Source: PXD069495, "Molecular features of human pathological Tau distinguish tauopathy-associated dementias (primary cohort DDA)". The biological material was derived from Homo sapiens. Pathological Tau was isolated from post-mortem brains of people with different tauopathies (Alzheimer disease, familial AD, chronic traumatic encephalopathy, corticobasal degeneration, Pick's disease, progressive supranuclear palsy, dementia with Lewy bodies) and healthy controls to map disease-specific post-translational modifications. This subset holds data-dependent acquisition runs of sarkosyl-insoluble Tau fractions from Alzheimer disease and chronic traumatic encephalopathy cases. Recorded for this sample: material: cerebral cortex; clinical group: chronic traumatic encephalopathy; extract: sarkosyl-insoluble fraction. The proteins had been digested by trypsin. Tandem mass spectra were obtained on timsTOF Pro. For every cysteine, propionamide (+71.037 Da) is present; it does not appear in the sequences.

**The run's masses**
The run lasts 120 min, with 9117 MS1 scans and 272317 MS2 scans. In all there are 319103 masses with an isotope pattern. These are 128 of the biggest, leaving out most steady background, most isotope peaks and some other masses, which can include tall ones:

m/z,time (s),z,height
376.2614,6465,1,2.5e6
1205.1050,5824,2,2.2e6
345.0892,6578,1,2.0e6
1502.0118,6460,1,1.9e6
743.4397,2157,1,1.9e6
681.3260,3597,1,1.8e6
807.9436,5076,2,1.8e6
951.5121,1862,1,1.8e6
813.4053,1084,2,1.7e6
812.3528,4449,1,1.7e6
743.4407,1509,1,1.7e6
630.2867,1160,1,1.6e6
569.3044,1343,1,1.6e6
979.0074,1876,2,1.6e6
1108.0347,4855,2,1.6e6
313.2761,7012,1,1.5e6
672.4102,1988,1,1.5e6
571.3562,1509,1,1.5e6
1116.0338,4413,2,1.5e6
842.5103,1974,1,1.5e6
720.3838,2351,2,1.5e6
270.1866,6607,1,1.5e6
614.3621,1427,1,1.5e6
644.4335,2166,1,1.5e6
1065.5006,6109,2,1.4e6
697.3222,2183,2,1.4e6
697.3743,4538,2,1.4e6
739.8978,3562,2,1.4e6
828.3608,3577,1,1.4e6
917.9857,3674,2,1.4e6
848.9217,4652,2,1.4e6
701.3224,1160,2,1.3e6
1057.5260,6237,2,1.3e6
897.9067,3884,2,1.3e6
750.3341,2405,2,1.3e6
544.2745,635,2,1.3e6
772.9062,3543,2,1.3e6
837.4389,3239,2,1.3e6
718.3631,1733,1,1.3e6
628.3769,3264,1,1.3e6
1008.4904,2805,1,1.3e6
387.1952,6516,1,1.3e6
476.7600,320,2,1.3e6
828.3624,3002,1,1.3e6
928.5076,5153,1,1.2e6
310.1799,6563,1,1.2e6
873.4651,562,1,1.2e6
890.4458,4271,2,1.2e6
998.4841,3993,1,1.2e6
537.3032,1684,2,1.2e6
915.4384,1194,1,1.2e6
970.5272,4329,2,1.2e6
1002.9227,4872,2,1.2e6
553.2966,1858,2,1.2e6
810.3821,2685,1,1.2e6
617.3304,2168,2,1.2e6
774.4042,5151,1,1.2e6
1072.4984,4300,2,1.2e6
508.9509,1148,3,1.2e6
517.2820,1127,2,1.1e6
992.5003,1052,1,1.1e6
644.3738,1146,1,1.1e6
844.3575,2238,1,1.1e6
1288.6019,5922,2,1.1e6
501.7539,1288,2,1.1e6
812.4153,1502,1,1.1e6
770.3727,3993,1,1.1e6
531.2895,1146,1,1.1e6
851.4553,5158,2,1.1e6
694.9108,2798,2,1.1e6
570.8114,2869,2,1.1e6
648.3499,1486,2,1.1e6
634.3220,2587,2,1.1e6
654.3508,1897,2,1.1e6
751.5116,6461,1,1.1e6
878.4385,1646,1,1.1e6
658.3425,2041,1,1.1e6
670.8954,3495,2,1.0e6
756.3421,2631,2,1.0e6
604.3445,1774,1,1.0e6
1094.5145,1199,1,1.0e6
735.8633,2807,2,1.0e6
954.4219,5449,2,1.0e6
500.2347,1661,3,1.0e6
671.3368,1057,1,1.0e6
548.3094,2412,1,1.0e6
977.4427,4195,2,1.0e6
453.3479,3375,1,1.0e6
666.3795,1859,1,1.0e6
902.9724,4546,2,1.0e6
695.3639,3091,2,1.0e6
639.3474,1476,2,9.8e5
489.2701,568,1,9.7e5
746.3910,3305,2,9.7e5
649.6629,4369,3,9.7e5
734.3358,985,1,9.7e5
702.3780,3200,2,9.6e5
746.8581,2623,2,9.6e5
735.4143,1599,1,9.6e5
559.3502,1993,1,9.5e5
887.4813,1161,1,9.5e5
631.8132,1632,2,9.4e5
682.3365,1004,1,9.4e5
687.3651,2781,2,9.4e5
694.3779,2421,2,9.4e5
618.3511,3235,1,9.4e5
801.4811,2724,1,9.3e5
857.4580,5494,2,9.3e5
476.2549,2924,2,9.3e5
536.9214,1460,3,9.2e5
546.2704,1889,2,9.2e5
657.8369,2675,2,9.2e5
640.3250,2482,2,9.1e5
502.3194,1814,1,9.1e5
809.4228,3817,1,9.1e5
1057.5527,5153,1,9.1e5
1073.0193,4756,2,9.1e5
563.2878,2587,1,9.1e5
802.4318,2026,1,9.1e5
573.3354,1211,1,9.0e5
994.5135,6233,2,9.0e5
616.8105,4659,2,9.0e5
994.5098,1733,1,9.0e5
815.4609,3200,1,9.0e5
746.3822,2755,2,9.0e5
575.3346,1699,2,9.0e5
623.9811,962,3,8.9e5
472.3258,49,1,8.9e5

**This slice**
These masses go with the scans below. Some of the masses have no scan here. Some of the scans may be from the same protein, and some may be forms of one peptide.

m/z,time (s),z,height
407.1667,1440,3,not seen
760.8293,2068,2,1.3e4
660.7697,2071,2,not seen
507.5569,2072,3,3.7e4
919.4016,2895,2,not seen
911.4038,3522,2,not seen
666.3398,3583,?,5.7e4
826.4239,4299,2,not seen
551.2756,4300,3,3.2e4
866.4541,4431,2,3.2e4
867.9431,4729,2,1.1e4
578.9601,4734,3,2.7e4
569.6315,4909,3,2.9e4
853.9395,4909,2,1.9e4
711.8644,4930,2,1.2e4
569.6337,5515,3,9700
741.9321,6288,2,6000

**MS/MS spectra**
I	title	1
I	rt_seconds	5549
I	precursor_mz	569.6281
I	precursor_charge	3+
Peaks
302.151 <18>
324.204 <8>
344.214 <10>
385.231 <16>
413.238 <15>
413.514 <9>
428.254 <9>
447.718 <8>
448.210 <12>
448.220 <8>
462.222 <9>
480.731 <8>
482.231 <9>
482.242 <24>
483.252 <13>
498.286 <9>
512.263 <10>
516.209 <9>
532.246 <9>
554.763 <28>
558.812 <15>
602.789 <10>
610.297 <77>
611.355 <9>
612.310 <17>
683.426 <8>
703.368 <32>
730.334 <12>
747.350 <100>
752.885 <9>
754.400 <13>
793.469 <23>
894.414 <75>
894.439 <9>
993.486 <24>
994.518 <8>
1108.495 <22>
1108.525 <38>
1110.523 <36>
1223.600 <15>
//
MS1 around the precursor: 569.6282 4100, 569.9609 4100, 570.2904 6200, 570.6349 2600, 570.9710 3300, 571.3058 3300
First choice: AMVALIDVFHQYSGR [0.99]
From: Protein S100-B (S100B, P04271)
Annotated peaks: 302.151 [b3], 413.238 [internal ALID], 447.718 [y7++], 448.220 [y7++ iso1], 482.231 [y4], 512.263 [internal VFHQ], 554.763 [y9++], 602.789 [y10-NH3++], 610.297 [y5], 703.368 [y12++], 730.334 [y6-NH3], 747.350 [y6], 752.885 [y13++], 894.414 [y7], 993.486 [y8], 1108.525 [y9]

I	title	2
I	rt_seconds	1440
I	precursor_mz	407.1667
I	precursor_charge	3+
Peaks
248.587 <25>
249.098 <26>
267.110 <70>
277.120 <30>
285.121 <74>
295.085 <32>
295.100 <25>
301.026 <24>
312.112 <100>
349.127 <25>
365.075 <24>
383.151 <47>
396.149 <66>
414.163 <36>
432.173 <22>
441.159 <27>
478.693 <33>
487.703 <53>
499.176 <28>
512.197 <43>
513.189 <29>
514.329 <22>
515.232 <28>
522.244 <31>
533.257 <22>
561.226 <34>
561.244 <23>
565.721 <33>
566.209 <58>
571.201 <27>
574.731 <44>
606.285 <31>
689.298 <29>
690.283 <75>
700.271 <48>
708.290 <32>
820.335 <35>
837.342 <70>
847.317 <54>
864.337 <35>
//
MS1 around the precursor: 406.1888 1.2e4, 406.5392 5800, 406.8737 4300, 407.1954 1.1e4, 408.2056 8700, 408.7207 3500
First choice: ACHEFFEHE [0.99]
From: Protein S100-B (S100B, P04271)
Annotated peaks: 267.110 [y2-H2O], 277.120 [internal EF], 285.121 [y2], 312.112 [internal CH], 383.151 [b3], 396.149 [y3-H2O], 414.163 [y3], 441.159 [internal CHE], 478.693 [y7-H2O++], 487.703 [y7++], 512.197 [b4], 561.226 [y4], 561.244 [internal HEFF], 565.721 [y8-H2O++], 574.731 [y8++], 690.283 [y5-H2O], 708.290 [y5], 837.342 [y6]

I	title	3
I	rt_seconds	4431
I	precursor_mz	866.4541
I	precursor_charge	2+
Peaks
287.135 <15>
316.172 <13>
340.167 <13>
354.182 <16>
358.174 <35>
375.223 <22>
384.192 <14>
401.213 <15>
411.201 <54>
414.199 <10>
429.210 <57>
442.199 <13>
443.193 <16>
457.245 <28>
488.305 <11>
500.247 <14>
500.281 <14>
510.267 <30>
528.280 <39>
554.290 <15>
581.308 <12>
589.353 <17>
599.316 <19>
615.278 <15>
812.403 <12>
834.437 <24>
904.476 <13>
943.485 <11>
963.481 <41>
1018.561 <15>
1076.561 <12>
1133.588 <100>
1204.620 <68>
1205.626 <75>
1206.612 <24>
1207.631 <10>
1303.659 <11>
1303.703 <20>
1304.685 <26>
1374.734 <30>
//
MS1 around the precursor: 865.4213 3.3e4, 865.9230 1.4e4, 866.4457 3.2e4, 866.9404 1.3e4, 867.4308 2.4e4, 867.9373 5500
First choice: GSAAAAVAGLECATLLDK [0.99]
From: Potassium voltage-gated channel subfamily B member 1 (KCNB1, Q14721)
Annotated peaks: 287.135 [b4], 340.167 [b5-H2O], 358.174 [b5], 375.223 [y3], 401.213 [a6], 411.201 [b6-H2O], 429.210 [b6], 488.305 [y4], 500.281 [a7], 510.267 [b7-H2O], 528.280 [b7], 581.308 [b8-H2O], 589.353 [y5], 599.316 [b8], 834.437 [y7], 963.481 [y8], 1076.561 [y9], 1133.588 [y10], 1204.620 [y11], 1205.626 [y11 iso1], 1303.703 [y12], 1374.734 [y13]

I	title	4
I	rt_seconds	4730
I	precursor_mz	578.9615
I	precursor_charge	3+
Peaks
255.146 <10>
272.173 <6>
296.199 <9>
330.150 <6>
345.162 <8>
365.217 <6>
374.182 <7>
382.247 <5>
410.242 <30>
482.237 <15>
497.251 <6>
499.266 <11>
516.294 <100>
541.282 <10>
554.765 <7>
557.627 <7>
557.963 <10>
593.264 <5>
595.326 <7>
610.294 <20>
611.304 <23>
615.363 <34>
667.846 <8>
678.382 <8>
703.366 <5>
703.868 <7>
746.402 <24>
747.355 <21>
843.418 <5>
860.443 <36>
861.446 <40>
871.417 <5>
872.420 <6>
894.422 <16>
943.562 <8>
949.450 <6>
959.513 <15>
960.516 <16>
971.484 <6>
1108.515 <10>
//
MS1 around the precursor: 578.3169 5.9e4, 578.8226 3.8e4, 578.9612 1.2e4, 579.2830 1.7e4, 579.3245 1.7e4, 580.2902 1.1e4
Relative to scan 1, this peptide measures about 28.00 Da heavier. Recurring here: that scan's y4, y5, y6, y7, y9, y9++ and y12++. Moved by the same mass: that scan's b3 to 330.150.
First choice: (fo)-AMVALIDVFHQYSGR [0.80]
From: Protein S100-B (S100B, P04271), if the peptide is right
Annotated peaks: 330.150 [b3], 374.182 [y6++], 482.237 [y4], 497.251 [y8++], 554.765 [y9++], 593.264 [y5-NH3], 610.294 [y5], 611.304 [y10++], 667.846 [y11++], 703.366 [y12++], 703.868 [y12++ iso1], 747.355 [y6], 894.422 [y7], 1108.515 [y9]

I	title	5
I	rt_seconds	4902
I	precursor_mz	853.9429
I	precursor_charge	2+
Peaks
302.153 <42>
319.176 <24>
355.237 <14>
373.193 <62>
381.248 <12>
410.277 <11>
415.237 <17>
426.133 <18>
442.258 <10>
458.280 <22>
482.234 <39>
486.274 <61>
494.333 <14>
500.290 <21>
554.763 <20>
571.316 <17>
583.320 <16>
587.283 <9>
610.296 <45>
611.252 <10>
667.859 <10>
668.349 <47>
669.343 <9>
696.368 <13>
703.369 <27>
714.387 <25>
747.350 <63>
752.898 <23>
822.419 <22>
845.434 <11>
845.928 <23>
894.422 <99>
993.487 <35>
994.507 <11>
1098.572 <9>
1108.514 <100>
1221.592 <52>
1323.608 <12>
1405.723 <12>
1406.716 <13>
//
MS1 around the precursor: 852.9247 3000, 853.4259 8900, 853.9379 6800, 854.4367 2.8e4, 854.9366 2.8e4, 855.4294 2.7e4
Same neutral mass as scan 1, in a different charge state, but 11 min earlier. Shared peaks include scan 1's y5, y6, y7, y8, y9, y9++, y12++ and y13++.
First choice: AMVALIDVFHQYSGR [0.99]
From: Protein S100-B (S100B, P04271)
Annotated peaks: 302.153 [b3], 319.176 [y3], 373.193 [b4], 415.237 [internal MVAL], 458.280 [a5], 482.234 [y4], 486.274 [b5], 554.763 [y9++], 610.296 [y5], 667.859 [y11++], 696.368 [b7-H2O], 703.369 [y12++], 714.387 [b7], 747.350 [y6], 752.898 [y13++], 845.434 [parent-NH3++], 894.422 [y7], 993.487 [y8], 1108.514 [y9], 1221.592 [y10], 1405.723 [y12], 1406.716 [y12 iso1]

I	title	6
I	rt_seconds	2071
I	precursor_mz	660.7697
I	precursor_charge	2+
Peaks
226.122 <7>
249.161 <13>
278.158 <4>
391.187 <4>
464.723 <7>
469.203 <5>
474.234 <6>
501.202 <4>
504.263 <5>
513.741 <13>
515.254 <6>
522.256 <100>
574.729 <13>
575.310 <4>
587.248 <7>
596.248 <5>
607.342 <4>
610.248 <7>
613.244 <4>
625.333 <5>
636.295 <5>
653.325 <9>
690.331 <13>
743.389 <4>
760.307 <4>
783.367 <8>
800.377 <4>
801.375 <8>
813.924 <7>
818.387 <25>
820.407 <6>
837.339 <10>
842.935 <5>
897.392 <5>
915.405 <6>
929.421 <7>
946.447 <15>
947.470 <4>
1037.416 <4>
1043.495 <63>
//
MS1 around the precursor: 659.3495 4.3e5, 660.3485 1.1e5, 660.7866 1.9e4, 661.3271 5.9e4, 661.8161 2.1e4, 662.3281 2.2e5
Against scan 2, this peptide measures about 101.05 Da heavier. The peaks in common include that scan's y6 and y8++. Moved by the same mass: that scan's b4 to 613.244 (b5 here).
First choice: TACHEFFEHE [0.90]
From: Protein S100-B (S100B, P04271)
Annotated peaks: 574.729 [y8++], 587.248 [b9++], 610.248 [y9++], 613.244 [b5], 760.307 [b6], 837.339 [y6]

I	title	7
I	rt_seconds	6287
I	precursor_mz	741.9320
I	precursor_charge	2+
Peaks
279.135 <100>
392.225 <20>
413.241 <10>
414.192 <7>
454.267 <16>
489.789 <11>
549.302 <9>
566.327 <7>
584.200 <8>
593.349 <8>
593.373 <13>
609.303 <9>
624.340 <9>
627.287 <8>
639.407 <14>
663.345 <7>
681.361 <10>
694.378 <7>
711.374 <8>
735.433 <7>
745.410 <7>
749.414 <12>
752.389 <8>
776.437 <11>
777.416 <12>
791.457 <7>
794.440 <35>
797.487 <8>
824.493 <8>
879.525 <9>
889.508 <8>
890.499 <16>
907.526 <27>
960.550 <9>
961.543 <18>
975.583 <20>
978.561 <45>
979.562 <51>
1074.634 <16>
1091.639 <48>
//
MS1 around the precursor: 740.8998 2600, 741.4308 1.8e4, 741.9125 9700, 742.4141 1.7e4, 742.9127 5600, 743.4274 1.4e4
First choice: GPLNAIDLLAILPY [0.99]
From: Potassium voltage-gated channel subfamily B member 1 (KCNB1, Q14721)
Annotated peaks: 279.135 [y2], 392.225 [y3], 413.241 [internal AIDL], 549.302 [b6-NH3], 566.327 [b6], 624.340 [internal PLNAID], 663.345 [b7-H2O], 681.361 [b7], 776.437 [b8-H2O], 777.416 [b8-NH3], 794.440 [b8], 879.525 [a9], 889.508 [b9-H2O], 890.499 [b9-NH3], 907.526 [b9], 960.550 [b10-H2O], 961.543 [b10-NH3], 978.561 [b10], 979.562 [b10 iso1], 1074.634 [b11-NH3], 1091.639 [b11]

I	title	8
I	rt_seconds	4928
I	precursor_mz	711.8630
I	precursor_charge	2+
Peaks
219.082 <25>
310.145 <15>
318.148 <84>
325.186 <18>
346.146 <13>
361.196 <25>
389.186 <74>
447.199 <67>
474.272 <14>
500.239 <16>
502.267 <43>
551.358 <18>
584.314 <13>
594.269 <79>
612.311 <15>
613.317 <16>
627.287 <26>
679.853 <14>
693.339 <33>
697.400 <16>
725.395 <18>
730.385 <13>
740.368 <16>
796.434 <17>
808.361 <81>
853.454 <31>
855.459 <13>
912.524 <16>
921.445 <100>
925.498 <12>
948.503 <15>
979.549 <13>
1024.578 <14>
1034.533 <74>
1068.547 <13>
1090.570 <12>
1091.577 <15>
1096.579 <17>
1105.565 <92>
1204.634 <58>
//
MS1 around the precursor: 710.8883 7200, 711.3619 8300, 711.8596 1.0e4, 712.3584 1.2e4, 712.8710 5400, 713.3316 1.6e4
First choice: AM(ox)VALIDVFHQY [0.99]
From: Protein S100-B (S100B, P04271)
Annotated peaks: 219.082 [b2], 310.145 [y2], 318.148 [b3], 325.186 [b4-CH4SO], 389.186 [b4], 447.199 [y3], 474.272 [a5], 502.267 [b5], 551.358 [b6-CH4SO], 594.269 [y4], 612.311 [b11-H2O++], 693.339 [y5], 730.385 [b7], 808.361 [y6], 912.524 [b9-CH4SO], 921.445 [y7], 1034.533 [y8], 1105.565 [y9], 1204.634 [y10]

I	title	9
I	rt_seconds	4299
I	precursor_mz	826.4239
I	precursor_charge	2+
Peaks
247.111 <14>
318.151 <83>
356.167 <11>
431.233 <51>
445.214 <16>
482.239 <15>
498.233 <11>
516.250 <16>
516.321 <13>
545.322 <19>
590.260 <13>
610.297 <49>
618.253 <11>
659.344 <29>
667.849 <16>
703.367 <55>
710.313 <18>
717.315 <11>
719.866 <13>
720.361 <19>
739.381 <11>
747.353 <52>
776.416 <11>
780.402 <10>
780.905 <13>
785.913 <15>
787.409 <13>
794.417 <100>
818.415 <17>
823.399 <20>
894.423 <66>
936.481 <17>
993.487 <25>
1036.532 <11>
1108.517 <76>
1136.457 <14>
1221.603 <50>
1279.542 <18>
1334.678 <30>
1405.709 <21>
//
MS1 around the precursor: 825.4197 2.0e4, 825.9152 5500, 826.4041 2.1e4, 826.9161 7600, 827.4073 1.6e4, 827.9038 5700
Relative to scan 1, this peptide measures about 55.03 Da lighter. Recurring here: scan 1's y4, y5, y6, y7, y8, y9 and y12++.
First choice: M(ox)VALIDVFHQYSGR [0.99]
From: Protein S100-B (S100B, P04271)
Annotated peaks: 247.111 [b2], 318.151 [b3], 431.233 [b4], 482.239 [y4], 610.297 [y5], 659.344 [b6], 667.849 [y11++], 703.367 [y12++], 747.353 [y6], 794.417 [parent-CH4SO++], 894.423 [y7], 993.487 [y8], 1108.517 [y9], 1221.603 [y10], 1334.678 [y11], 1405.709 [y12]

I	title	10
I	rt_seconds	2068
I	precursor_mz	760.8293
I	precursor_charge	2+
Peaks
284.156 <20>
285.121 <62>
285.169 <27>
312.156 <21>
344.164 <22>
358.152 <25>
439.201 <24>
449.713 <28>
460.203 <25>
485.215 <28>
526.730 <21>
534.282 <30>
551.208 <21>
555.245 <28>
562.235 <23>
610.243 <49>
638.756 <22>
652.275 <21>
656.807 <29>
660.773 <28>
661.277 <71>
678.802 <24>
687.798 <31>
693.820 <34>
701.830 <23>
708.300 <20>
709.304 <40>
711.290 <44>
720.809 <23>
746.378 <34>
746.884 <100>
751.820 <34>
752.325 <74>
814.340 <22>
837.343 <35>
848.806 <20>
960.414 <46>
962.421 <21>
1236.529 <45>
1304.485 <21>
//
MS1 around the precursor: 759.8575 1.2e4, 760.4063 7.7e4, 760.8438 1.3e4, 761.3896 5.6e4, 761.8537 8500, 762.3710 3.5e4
Relative to scan 6, the neutral mass is about 200.12 Da heavier. The peaks in common include that scan's y6 and y9++. Moved by the same mass: that scan's b6 to 960.414 (b8 here).
First choice: VTTACHEFFEHE [0.99]
From: Protein S100-B (S100B, P04271)
Annotated peaks: 284.156 [b3-H2O], 285.121 [y2], 610.243 [y9++], 660.773 [y10++], 708.300 [y5], 711.290 [y11++], 751.820 [parent-H2O++], 752.325 [parent-NH3++], 837.343 [y6], 960.414 [b8], 1236.529 [b10]

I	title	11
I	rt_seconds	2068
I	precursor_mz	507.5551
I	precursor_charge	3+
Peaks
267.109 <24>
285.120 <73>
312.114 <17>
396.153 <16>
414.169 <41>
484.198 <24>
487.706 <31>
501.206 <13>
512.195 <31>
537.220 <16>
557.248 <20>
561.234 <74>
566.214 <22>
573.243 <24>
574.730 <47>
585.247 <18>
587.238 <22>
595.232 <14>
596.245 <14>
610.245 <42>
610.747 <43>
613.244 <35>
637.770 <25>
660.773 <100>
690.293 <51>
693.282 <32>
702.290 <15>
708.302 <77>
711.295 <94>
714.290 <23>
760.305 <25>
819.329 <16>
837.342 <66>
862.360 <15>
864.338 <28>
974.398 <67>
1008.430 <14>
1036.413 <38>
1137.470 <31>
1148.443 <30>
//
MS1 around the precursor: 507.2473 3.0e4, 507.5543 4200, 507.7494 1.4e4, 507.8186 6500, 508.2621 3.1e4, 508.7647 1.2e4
Same neutral mass as scan 10, at another charge and at about the same time. Recurring here: that scan's y2, y5, y6, y9++, y10++ and y11++.
First choice: VTTACHEFFEHE [0.99]
From: Protein S100-B (S100B, P04271)
Annotated peaks: 267.109 [y2-H2O], 285.120 [y2], 312.114 [internal CH], 396.153 [y3-H2O], 414.169 [y3], 484.198 [internal TACH], 487.706 [y7++], 512.195 [internal ACHE], 561.234 [y4], 574.730 [y8++], 610.245 [y9++], 610.747 [y9++ iso1], 660.773 [y10++], 690.293 [y5-H2O], 702.290 [y11-H2O++], 708.302 [y5], 711.295 [y11++], 819.329 [y6-H2O], 837.342 [y6], 974.398 [y7], 1148.443 [y8]

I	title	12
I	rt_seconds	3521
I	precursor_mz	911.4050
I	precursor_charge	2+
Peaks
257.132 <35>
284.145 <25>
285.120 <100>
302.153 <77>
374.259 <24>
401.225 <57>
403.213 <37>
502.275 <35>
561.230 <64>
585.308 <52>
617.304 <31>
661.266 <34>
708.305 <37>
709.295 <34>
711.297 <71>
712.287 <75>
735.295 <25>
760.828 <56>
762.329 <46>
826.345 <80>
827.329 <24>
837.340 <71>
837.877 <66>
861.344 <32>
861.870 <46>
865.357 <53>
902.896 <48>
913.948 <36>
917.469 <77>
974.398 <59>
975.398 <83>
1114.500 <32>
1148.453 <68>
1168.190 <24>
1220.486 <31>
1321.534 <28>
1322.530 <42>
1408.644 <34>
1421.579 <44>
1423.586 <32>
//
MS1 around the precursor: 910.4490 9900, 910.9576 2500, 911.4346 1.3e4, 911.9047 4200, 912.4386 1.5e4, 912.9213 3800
Relative to scan 10, this peptide measures about 301.15 Da heavier. The peaks in common include scan 10's y2, y5, y6 and y11++. Moved by the same mass, divided by the ion's charge: scan 10's y9++ to 760.828 (y12++ here).
First choice: VAMVTTACHEFFEHE [0.99]
From: Protein S100-B (S100B, P04271)
Annotated peaks: 284.145 [b3-H2O], 285.120 [y2], 302.153 [b3], 401.225 [b4], 502.275 [b5], 561.230 [y4], 585.308 [b6-H2O], 708.305 [y5], 711.297 [y11++], 760.828 [y12++], 826.345 [y13++], 837.340 [y6], 837.877 [b14++], 861.870 [y14++], 902.896 [parent-NH3++], 974.398 [y7], 1114.500 [b10], 1148.453 [y8], 1408.644 [b12], 1421.579 [y11]

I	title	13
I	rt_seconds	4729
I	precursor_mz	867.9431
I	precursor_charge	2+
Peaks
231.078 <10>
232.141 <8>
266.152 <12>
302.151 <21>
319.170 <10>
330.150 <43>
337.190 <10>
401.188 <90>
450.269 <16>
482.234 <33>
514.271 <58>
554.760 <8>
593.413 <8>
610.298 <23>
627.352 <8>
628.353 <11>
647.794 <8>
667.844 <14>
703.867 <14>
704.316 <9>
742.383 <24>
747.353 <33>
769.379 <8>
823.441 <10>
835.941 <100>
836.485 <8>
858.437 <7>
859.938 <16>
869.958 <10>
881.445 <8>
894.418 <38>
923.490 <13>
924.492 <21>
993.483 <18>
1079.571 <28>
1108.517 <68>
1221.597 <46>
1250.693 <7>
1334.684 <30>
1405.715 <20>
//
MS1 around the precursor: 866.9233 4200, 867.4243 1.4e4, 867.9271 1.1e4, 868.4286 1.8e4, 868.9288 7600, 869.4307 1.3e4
Against scan 5, the neutral mass is about 28.00 Da heavier. The peaks in common include scan 5's y6, y7, y8, y9, y9++, y10, y11++ and y12. Moved by the same mass: scan 5's b3 to 330.150, b4 to 401.188, b5 to 514.271, b7 to 742.383.
First choice: (fo)-AMVALIDVFHQYSGR [0.90]
From: Protein S100-B (S100B, P04271)
Annotated peaks: 231.078 [b2], 232.141 [y2], 302.151 [a3], 319.170 [y3], 330.150 [b3], 401.188 [b4], 482.234 [y4], 514.271 [b5], 554.760 [y9++], 610.298 [y5], 627.352 [b6], 667.844 [y11++], 742.383 [b7], 747.353 [y6], 823.441 [b8-H2O], 894.418 [y7], 993.483 [y8], 1108.517 [y9], 1221.597 [y10], 1334.684 [y11], 1405.715 [y12]

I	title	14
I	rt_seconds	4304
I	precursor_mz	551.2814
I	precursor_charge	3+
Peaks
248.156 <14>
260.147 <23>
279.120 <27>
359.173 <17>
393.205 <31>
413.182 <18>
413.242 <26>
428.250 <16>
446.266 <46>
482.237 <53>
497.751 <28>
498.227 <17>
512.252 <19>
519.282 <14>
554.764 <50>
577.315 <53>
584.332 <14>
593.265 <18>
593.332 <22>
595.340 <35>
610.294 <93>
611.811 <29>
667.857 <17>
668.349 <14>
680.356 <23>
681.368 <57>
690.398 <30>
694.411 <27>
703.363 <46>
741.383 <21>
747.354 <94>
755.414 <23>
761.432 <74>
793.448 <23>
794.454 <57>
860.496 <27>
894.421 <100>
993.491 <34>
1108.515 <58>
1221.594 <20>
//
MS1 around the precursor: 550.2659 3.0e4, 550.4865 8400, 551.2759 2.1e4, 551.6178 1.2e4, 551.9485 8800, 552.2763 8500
The same neutral mass as scan 9, in a different charge state and at about the same time. Recurring here: that scan's y4, y5, y6, y7, y8, y9, y10 and y12++.
First choice: M(ox)VALIDVFHQYSGR [0.99]
From: Protein S100-B (S100B, P04271)
Annotated peaks: 413.242 [internal ALID], 482.237 [y4], 554.764 [y9++], 593.265 [y5-NH3], 610.294 [y5], 694.411 [b7-CH4SO], 703.363 [y12++], 747.354 [y6], 894.421 [y7], 993.491 [y8], 1108.515 [y9], 1221.594 [y10]

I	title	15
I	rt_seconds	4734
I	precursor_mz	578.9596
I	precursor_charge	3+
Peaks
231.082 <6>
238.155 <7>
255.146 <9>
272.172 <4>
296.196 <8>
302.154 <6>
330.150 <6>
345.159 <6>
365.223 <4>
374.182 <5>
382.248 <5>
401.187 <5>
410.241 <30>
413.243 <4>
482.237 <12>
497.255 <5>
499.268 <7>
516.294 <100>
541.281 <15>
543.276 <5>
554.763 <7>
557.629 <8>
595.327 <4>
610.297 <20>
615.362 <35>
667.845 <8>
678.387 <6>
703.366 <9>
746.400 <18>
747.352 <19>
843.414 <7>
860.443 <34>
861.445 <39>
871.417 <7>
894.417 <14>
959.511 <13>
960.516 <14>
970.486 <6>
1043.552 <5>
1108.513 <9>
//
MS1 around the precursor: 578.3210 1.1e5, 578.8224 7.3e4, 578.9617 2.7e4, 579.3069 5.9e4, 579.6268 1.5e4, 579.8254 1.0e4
The same neutral mass as scan 13, in a different charge state and at about the same time. Shared peaks include that scan's b4, y4, y5, y6, y7, y9, y9++ and y11++.
First choice: (fo)-AMVALIDVFHQYSGR [0.85]
From: Protein S100-B (S100B, P04271)
Annotated peaks: 231.082 [b2], 302.154 [a3], 330.150 [b3], 374.182 [y6++], 401.187 [b4], 413.243 [internal ALID], 482.237 [y4], 497.255 [y8++], 554.763 [y9++], 610.297 [y5], 667.845 [y11++], 703.366 [y12++], 747.352 [y6], 894.417 [y7], 1108.513 [y9]

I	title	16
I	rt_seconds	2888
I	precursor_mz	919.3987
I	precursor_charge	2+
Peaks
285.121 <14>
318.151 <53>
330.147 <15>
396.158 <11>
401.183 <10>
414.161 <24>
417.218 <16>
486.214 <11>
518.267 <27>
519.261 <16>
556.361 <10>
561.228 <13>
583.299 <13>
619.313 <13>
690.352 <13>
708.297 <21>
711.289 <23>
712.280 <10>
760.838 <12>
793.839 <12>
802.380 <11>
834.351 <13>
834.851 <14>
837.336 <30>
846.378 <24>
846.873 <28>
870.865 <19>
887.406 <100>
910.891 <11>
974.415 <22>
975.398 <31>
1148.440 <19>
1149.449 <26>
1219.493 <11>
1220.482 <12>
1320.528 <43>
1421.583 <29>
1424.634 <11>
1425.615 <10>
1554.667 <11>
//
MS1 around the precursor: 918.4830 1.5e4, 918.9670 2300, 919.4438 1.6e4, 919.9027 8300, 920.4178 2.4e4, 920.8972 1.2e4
Compared with scan 12, the neutral mass is about 15.99 Da heavier. The peaks in common include scan 12's y4, y5, y6, y7, y8, y11, y11++ and y12++. Moved by the same mass, divided by the ion's charge: scan 12's b4 to 417.218, b5 to 518.267, b12 to 1424.634, y13++ to 834.351.
First choice: VAM(ox)VTTACHEFFEHE [0.99]
From: Protein S100-B (S100B, P04271)
Annotated peaks: 285.121 [y2], 318.151 [b3], 396.158 [y3-H2O], 414.161 [y3], 417.218 [b4], 518.267 [b5], 561.228 [y4], 619.313 [b6], 690.352 [b7], 708.297 [y5], 711.289 [y11++], 760.838 [y12++], 834.351 [y13++], 834.851 [y13++ iso1], 837.336 [y6], 846.378 [b8-H2O], 887.406 [parent-CH4SO++], 910.891 [parent-NH3++], 974.415 [y7], 1148.440 [y8], 1149.449 [y8 iso1], 1219.493 [y9], 1320.528 [y10], 1421.583 [y11], 1424.634 [b12]

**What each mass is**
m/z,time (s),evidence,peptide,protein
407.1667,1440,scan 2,ACHEFFEHE,S100B
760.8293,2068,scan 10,VTTACHEFFEHE,S100B
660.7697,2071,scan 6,TACHEFFEHE,S100B
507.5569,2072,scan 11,VTTACHEFFEHE,S100B
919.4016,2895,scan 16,VAM(ox)VTTACHEFFEHE,S100B
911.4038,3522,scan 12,VAMVTTACHEFFEHE,S100B
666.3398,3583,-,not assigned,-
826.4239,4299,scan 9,M(ox)VALIDVFHQYSGR,S100B
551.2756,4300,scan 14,M(ox)VALIDVFHQYSGR,S100B
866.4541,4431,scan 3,GSAAAAVAGLECATLLDK,KCNB1
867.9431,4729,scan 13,(fo)-AMVALIDVFHQYSGR,S100B
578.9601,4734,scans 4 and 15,(fo)-AMVALIDVFHQYSGR,S100B
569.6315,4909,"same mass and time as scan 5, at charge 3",AMVALIDVFHQYSGR,S100B
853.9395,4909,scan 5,AMVALIDVFHQYSGR,S100B
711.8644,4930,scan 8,AM(ox)VALIDVFHQY,S100B
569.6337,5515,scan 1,AMVALIDVFHQYSGR,S100B
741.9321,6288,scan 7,GPLNAIDLLAILPY,KCNB1

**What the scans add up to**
- Scans 1, 2, 5, 6, 8, 9, 10, 11, 12, 13, 14, 15 and 16: 7 peptides of Protein S100-B (S100B, P04271). These scans cover residues 7-21 and 78-92 of its 92 residues. Scan 4 may belong here too.
- Scans 3 and 7: 2 peptides of Potassium voltage-gated channel subfamily B member 1 (KCNB1, Q14721). These scans cover residues 260-273 and 699-716 of its 858 residues.